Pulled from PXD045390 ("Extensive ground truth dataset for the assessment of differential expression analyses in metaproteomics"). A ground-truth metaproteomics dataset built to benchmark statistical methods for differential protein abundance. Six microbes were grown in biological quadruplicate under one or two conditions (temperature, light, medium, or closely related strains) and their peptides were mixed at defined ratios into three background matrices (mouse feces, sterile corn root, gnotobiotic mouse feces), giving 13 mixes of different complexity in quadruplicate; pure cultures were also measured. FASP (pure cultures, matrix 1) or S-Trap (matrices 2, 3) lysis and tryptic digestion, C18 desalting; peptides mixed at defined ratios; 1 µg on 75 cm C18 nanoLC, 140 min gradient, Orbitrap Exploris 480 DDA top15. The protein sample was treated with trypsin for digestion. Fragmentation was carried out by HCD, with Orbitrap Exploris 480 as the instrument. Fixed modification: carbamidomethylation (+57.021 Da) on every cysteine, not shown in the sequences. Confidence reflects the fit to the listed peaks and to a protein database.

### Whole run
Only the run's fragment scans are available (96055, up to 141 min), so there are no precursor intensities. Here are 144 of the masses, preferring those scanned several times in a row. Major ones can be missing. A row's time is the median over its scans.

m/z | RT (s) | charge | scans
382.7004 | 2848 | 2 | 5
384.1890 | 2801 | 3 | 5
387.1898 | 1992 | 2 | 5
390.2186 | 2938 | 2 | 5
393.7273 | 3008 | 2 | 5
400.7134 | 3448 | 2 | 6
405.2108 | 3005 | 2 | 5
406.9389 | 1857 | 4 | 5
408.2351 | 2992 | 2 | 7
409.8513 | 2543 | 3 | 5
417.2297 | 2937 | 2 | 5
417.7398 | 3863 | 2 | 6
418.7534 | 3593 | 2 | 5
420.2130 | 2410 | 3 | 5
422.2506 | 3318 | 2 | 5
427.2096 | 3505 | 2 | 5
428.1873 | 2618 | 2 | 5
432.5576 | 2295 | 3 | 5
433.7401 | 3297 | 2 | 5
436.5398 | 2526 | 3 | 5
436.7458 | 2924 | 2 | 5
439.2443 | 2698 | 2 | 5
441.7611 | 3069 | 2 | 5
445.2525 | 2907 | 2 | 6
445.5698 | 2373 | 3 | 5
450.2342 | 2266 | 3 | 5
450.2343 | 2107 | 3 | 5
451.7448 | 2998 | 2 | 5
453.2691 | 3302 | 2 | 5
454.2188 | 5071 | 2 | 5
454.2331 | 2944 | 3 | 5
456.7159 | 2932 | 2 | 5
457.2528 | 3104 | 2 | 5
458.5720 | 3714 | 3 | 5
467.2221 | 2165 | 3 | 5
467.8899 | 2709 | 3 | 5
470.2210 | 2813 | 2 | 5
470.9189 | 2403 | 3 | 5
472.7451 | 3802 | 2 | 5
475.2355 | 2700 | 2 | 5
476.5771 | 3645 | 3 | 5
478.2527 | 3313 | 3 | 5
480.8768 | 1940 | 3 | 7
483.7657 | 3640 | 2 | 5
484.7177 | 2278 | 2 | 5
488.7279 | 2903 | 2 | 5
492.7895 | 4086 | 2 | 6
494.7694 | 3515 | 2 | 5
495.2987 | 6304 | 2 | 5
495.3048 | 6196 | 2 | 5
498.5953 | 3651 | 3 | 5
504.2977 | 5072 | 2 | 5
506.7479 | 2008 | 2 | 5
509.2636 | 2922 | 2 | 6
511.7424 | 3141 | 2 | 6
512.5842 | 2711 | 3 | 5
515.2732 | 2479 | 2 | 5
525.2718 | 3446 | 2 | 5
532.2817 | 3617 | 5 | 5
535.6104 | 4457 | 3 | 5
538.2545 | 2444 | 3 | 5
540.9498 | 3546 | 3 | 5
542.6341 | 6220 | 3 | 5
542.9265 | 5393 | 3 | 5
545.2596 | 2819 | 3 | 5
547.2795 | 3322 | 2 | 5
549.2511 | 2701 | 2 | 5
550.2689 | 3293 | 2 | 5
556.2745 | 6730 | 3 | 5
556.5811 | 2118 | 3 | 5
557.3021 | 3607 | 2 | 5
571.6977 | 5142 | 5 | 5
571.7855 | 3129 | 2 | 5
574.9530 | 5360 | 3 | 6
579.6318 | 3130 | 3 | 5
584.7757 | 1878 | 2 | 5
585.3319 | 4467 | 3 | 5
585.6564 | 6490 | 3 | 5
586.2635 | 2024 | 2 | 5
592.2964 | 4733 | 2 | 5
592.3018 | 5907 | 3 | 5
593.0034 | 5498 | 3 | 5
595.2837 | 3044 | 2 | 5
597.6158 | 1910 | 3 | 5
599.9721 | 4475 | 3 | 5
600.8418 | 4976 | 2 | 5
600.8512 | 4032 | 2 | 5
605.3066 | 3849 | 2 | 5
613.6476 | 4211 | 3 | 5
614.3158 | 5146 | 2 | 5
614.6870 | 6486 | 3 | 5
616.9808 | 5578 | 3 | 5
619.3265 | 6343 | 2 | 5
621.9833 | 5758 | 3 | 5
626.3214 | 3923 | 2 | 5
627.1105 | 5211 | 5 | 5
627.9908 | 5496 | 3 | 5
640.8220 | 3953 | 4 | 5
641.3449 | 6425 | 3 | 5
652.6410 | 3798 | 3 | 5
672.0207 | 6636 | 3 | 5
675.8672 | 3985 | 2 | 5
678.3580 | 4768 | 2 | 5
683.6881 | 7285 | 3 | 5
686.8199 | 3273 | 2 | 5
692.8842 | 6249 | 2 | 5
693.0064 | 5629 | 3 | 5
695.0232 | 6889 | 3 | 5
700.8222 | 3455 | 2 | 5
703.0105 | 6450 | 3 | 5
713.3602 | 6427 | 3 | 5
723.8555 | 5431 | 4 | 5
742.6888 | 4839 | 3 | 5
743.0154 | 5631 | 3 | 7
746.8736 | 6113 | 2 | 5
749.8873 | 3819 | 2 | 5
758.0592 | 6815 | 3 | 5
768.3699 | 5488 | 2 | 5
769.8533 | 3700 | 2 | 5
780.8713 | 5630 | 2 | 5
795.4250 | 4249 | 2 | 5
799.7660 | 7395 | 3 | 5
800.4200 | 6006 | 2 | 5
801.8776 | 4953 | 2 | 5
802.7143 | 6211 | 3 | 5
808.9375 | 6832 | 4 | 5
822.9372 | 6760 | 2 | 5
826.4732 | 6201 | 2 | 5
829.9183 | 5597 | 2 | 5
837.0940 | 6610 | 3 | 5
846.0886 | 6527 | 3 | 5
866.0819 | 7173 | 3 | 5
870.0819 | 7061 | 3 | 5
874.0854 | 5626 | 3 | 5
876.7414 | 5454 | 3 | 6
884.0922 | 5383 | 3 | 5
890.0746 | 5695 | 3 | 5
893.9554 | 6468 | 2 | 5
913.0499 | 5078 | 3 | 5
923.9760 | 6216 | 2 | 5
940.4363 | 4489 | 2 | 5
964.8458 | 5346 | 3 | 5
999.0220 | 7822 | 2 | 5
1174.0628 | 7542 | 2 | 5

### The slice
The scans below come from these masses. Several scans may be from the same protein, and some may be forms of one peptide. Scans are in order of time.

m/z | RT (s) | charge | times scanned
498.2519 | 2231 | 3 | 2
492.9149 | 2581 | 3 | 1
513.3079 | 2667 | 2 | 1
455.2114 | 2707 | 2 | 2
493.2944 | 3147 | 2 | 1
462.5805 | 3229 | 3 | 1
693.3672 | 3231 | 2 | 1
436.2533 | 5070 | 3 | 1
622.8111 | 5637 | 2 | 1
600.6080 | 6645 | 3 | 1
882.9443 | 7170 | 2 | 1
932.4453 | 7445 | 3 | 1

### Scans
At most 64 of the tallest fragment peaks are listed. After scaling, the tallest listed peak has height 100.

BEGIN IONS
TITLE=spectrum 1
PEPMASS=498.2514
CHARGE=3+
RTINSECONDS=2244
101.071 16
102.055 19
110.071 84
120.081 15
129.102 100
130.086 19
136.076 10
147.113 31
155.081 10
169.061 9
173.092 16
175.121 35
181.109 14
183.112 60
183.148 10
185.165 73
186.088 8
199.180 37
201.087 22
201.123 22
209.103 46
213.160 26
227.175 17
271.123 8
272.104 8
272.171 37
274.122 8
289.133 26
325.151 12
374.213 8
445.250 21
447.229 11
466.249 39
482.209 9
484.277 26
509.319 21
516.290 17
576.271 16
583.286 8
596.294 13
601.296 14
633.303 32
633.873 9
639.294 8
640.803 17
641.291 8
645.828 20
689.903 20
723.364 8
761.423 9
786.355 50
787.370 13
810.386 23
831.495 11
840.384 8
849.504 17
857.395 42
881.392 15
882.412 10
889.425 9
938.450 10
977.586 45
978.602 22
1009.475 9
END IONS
Proposed sequence: VLDHEVM[Oxidation]HAAAQR
Match confidence: 0.98
Ion assignments: imm. Q 101.071 | imm. E 102.055 | imm. H 110.071 | y1 175.121 | a2 185.165 | b2 213.160 | y3 374.213 | y4 445.250 | b4-H2O 447.229 | y5 516.290 | b5-H2O 576.271 | y10^2 583.286 | y11^2 640.803 | b7 840.384 | y8-NH3 882.412

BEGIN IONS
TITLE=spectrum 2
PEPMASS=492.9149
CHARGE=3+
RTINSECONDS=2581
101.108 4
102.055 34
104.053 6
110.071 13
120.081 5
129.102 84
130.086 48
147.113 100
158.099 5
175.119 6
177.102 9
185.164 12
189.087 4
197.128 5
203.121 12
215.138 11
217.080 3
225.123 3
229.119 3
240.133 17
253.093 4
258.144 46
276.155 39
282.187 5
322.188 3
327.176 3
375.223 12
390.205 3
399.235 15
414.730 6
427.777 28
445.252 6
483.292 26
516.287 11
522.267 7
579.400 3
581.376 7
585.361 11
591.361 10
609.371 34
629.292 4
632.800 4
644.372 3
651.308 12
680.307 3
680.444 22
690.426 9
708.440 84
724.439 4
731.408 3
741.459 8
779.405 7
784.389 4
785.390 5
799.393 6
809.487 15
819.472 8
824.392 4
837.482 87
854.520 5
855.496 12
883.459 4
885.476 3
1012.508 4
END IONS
Relative to scan 1, the neutral mass is about 16.01 Da lighter. The peaks in common include scan 1's y1, y4 and y5. Moved by the same mass, divided by the ion's charge: scan 1's b7 to 824.392, y11^2 to 632.800.
Proposed sequence: VLDHEVMHAAAQR
Match confidence: 0.90
Ion assignments: imm. E 102.055 | imm. M 104.053 | imm. H 110.071 | y1 175.119 | a2 185.164 | y6^2 327.176 | y4 445.252 | y5 516.287 | y11^2 632.800 | y7 784.389 | b7 824.392 | y8 883.459 | y9 1012.508
Looks chimeric with: EIRPIVEK (2+, m/z 492.30): y1 147.113 | y2 276.155 | y3 375.223 | b3 399.235 | y5 585.361 | b5 609.371 | b6 708.440 | y6 741.459 | b7 837.482

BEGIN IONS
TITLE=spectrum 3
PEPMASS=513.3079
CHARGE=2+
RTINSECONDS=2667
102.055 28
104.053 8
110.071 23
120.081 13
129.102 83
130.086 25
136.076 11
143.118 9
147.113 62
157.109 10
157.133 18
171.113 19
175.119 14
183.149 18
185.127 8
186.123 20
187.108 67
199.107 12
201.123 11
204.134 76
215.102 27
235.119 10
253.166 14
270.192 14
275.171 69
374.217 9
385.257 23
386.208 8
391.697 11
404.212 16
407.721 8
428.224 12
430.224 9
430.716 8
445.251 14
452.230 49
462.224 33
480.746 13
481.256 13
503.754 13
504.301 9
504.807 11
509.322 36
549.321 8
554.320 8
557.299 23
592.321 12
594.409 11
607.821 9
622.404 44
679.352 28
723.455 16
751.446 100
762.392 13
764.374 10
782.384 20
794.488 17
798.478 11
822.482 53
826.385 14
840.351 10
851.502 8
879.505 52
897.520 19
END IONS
Proposed sequence: RAPLALEAGK
Match confidence: 0.99
Ion assignments: imm. E 102.055 | y1-H2O 129.102 | y1-NH3 130.086 | y1 147.113 | int. LA-CO 157.133 | int. LA 185.127 | y2-H2O 186.123 | y2-NH3 187.108 | y2 204.134 | y3 275.171 | y4-H2O 386.208 | y4 404.212 | parent-H2O^2 504.301 | parent-H2O^2 iso1 504.807 | b5 509.322 | a6 594.409 | b6 622.404 | a7 723.455 | b7 751.446 | a8 794.488 | y8 798.478 | b8 822.482 | y9-H2O 851.502 | b9 879.505
Looks chimeric with: TPM[Oxidation]SFAGAAR (2+, m/z 512.75): y1 175.119 | b2 199.107 | y4 374.217 | y5 445.251 | y6 592.321 | y7 679.352 | y8 826.385

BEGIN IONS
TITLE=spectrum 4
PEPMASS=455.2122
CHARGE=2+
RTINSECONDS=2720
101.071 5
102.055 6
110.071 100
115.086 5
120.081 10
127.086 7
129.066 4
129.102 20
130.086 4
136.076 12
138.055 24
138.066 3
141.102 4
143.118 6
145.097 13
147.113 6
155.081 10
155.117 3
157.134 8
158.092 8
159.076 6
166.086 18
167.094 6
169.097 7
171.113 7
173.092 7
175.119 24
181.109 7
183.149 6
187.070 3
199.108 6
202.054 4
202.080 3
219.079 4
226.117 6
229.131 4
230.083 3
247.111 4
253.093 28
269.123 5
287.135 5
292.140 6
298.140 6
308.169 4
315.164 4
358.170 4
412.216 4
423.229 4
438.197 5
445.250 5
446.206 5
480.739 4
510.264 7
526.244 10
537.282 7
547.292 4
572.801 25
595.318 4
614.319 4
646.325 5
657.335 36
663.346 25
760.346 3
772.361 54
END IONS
Proposed sequence: HDFSTFR
Match confidence: 0.90
Ion assignments: imm. H 110.071 | imm. F 120.081 | y1-NH3 158.092 | y1 175.119 | b2 253.093 | parent-H2O^2 446.206 | y4 510.264 | y5 657.335 | y6 772.361

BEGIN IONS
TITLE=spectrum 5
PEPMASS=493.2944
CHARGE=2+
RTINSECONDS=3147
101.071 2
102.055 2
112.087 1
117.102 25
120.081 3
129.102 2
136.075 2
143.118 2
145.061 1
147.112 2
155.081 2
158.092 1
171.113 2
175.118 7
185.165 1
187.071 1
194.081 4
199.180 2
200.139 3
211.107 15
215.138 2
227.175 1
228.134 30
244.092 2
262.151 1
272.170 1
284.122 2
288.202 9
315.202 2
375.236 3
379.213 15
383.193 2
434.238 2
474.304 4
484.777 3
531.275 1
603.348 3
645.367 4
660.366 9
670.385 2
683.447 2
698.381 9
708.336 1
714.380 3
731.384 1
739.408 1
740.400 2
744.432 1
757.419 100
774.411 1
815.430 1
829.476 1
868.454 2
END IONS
Proposed sequence: RGELIEIR
Match confidence: 0.55
Ion assignments: imm. E 102.055 | imm. R-NH3 112.087 | y1-NH3 158.092 | y1 175.118 | y2 288.202 | parent-NH3^2 484.777 | a6 670.385 | b6 698.381 | y7 829.476
Looks chimeric with: VQPGEVLSR (2+, m/z 492.78): b2 228.134 | y2 262.151 | y3 375.236 | y4 474.304 | y5 603.348 | y6 660.366 | y7 757.419

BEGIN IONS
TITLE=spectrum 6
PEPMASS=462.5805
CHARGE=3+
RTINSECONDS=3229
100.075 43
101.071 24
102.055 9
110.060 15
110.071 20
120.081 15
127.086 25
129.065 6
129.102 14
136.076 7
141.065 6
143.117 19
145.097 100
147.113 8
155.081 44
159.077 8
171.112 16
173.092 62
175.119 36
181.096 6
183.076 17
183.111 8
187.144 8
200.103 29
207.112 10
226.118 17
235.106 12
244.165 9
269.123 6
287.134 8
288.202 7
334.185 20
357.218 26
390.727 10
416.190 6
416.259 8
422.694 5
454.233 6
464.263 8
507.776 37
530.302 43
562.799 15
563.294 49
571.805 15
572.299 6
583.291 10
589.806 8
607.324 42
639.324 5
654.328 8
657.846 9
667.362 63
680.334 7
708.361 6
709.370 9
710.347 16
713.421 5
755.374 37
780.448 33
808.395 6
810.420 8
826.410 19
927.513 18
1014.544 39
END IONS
Proposed sequence: ATAQSFLHNQIR
Match confidence: 0.99
Ion assignments: imm. Q 101.071 | imm. H 110.071 | imm. F 120.081 | a2 145.097 | b2-H2O 155.081 | b2 173.092 | y1 175.119 | int. AQ 200.103 | int. SF-CO 207.112 | b3-H2O 226.118 | int. SF 235.106 | int. AQS-H2O 269.123 | int. AQS 287.134 | y2 288.202 | y5^2 334.185 | y6^2 390.727 | y3 416.259 | y7^2 464.263 | y8^2 507.776 | y4 530.302 | y9-H2O^2 562.799 | y9-NH3^2 563.294 | y9^2 571.805 | y10^2 607.324 | y11^2 657.846 | y5 667.362 | y6 780.448 | y7 927.513 | y8 1014.544
Looks chimeric with: VATATMGFK (2+, m/z 463.24): y1 147.113 | b2 171.112 | y5 583.291 | y6 654.328 | y7 755.374 | y8 826.410

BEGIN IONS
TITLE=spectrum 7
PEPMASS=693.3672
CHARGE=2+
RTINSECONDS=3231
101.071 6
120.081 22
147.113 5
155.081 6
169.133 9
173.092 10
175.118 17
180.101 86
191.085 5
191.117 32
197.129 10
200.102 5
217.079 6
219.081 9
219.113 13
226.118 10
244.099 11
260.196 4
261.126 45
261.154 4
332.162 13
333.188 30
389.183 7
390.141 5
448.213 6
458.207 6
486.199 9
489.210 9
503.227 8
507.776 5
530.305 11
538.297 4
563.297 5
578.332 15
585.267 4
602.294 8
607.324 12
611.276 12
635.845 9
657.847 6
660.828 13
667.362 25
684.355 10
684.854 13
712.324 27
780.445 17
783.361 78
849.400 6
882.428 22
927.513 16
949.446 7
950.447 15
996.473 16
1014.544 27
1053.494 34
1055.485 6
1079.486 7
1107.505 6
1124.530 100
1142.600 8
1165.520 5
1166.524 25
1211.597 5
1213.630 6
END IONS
The same neutral mass as scan 6, at another charge and at about the same time. Recurring here: scan 6's y4, y5, y6, y7, y8, y8^2, y10^2 and y11^2.
Proposed sequence: ATAQSFLHNQIR
Match confidence: 0.99
Ion assignments: imm. Q 101.071 | imm. F 120.081 | b2-H2O 155.081 | b2 173.092 | y1 175.118 | b3-H2O 226.118 | y8^2 507.776 | y4 530.305 | y9-NH3^2 563.297 | y10^2 607.324 | y11^2 657.847 | y5 667.362 | parent-H2O^2 684.355 | parent-NH3^2 684.854 | y6 780.445 | y7 927.513 | y8 1014.544 | y9 1142.600 | y10 1213.630
Looks chimeric with: IM[Oxidation]AGNVATYDGTR (2+, m/z 692.83): b2 261.126 | b3 332.162 | y3 333.188 | b4 389.183 | y4 448.213 | b5 503.227 | b6 602.294 | y5 611.276 | y6 712.324 | y7 783.361 | y8 882.428 | y9 996.473 | y10 1053.494 | y11 1124.530

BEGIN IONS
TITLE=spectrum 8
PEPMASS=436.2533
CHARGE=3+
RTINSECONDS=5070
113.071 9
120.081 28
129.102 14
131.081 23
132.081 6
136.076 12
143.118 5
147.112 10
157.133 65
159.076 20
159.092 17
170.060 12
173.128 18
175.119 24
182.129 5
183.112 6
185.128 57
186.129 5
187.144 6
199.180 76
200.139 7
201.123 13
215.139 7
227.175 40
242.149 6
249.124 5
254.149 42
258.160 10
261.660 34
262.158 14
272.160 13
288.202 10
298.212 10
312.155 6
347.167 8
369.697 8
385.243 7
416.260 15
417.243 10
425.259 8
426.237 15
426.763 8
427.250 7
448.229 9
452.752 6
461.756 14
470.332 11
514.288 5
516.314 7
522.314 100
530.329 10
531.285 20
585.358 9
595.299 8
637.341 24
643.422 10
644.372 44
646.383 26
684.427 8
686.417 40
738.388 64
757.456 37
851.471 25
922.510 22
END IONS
Proposed sequence: ASLLALTDPHLR
Match confidence: 0.99
Ion assignments: a2 131.081 | b2 159.076 | y1 175.119 | b3-H2O 254.149 | y4^2 261.660 | b3 272.160 | y2 288.202 | int. LLA 298.212 | y6^2 369.697 | b4 385.243 | y3 425.259 | y7^2 426.237 | y8-H2O^2 452.752 | y8^2 461.756 | y4 522.314 | y5 637.341 | y6 738.388 | y7 851.471 | y8 922.510

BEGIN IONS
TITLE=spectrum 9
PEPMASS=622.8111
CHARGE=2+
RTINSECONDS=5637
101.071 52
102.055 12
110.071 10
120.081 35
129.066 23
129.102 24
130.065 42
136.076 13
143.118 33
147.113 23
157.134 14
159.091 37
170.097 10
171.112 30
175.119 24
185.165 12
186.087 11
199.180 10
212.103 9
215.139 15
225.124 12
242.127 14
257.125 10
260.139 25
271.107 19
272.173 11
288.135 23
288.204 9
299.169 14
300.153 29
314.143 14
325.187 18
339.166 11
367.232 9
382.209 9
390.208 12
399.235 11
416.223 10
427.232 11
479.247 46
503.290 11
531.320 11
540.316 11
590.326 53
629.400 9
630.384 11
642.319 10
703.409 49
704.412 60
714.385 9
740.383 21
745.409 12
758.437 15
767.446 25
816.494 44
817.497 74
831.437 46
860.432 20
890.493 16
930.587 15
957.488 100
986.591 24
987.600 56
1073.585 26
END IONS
Proposed sequence: WTPDDVEAALK
Match confidence: 0.99
Ion assignments: imm. E 102.055 | y1-H2O 129.102 | y1 147.113 | imm. W 159.091 | a2 260.139 | b2 288.135 | int. VEA 300.153 | y9^2 479.247 | y5 531.320 | y6 630.384 | y7 745.409 | y8 860.432 | y9 957.488
Looks chimeric with: GAQGLLISITGGR (2+, m/z 621.87): b2 129.066 | y1 175.119 | b3 257.125 | y4 390.208 | b5 427.232 | y5 503.290 | b6 540.316 | y6 590.326 | y7 703.409 | y8 816.494

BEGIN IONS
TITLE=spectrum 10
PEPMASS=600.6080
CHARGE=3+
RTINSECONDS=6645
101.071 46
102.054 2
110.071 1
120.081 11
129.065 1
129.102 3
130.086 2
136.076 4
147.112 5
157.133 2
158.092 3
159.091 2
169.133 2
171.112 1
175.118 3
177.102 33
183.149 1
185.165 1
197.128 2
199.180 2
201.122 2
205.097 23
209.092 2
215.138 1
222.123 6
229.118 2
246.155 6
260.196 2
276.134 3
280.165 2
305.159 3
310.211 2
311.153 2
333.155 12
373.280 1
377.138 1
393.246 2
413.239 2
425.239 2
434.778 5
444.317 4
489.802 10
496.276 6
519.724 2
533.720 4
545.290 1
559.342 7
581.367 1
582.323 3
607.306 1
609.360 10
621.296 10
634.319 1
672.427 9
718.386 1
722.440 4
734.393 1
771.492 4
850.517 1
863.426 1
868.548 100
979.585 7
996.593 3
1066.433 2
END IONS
Proposed sequence: FEDWM[Oxidation]MPILDDMLK
Match confidence: 0.30
Alternatives: FEDWMM[Oxidation]PILDDMLK (prob. 0.25)
Localization is not certain.
Ion assignments for the first candidate: imm. E 102.054 | imm. F 120.081 | y1-H2O 129.102 | y1-NH3 130.086 | y1 147.112 | imm. W 159.091 | y2 260.196 | b8 1066.433
Looks chimeric with: GFQPVLDAIIK (2+, m/z 600.85): b2 205.097 | b3 333.155 | y3 373.280 | y4 444.317 | y5 559.342 | y6 672.427 | y7 771.492 | y8 868.548

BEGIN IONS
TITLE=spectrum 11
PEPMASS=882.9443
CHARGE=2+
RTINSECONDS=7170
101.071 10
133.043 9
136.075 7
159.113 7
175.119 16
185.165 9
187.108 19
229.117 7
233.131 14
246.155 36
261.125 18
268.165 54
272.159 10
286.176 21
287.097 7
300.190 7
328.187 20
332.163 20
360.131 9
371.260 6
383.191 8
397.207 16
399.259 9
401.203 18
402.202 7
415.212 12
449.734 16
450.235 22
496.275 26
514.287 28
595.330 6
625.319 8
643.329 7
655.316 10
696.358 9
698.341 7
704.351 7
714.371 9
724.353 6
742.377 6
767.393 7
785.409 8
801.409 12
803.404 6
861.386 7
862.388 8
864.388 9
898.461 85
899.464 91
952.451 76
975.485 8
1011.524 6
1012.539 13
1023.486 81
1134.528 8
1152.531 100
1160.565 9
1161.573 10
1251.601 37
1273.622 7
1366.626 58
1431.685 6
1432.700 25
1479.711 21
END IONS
Proposed sequence: VSVLDVEAAPEFFDAR
Match confidence: 0.99
Ion assignments: a2 159.113 | y1 175.119 | b2 187.108 | int. LD 229.117 | y2 246.155 | b3-H2O 268.165 | b3 286.176 | int. SVL 300.190 | int. VLD 328.187 | b4 399.259 | b5-H2O 496.275 | b5 514.287 | y5 655.316 | y7-NH3 864.388 | y8 952.451 | y9 1023.486 | y10-H2O 1134.528 | y10 1152.531 | y11 1251.601 | y12 1366.626 | y13 1479.711
Looks chimeric with: TGIEPEAYLGQICAQLPPSALEER (3+, m/z 881.45): b3 272.159 | b4 401.203 | y7 801.409 | y8 898.461

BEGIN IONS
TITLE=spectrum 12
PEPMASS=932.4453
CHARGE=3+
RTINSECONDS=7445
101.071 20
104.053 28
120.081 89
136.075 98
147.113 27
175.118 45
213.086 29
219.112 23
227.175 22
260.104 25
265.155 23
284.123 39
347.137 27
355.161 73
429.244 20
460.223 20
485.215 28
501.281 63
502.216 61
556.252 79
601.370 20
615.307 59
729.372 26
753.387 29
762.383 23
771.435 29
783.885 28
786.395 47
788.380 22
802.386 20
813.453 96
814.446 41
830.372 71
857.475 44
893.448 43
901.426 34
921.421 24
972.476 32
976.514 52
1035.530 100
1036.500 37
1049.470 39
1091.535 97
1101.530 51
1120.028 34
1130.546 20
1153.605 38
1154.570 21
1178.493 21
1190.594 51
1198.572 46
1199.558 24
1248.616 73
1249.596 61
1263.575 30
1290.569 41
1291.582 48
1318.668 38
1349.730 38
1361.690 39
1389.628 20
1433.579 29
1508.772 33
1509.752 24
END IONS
Proposed sequence: ACGPVAPPDGLYFMQVDYPDVIVDR as its M+1 isotope
Match confidence: 0.90
Ion assignments: imm. Q 101.071 | imm. M 104.053 | imm. F 120.081 | imm. Y 136.075 | y1 175.118 | b5 485.215 | b6 556.252 | y5 601.370 | y7 813.453 | y8 976.514 | y9 1091.535 | y19^2 1120.028 | y10 1190.594 | b12 1198.572 | y11 1318.668

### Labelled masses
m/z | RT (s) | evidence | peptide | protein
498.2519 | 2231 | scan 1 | VLDHEVM[Oxidation]HAAAQR | truA
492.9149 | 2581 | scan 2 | VLDHEVMHAAAQR | truA
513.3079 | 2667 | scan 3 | RAPLALEAGK | truA
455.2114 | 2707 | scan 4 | HDFSTFR | truA
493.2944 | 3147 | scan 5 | RGELIEIR (uncertain) | truA, if the peptide is right
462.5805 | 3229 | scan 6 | ATAQSFLHNQIR | truA
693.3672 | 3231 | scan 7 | ATAQSFLHNQIR | truA
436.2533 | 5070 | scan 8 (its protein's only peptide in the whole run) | ASLLALTDPHLR | Uncharacterized protein (Q1M729) (rests on one peptide)
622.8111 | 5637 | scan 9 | WTPDDVEAALK | truA
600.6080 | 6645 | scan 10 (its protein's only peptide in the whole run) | FEDWM[Oxidation]MPILDDMLK (only a guess) | Deoxyhypusine synthase (A8J484), if the peptide is right (rests on one peptide)
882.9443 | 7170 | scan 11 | VSVLDVEAAPEFFDAR | truA
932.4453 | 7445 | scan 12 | ACGPVAPPDGLYFMQVDYPDVIVDR as its M+1 isotope | truA

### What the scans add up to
- Scans 1, 2, 3, 4, 6, 7, 9, 11 and 12: 7 peptides of tRNA pseudouridine synthase A (truA, Q1MM77, Rhizobium johnstonii). These scans cover residues 90-105, 121-130, 137-149, 154-160, 189-200, 214-224 and 230-254 of its 272 residues. Scan 5 may belong here too.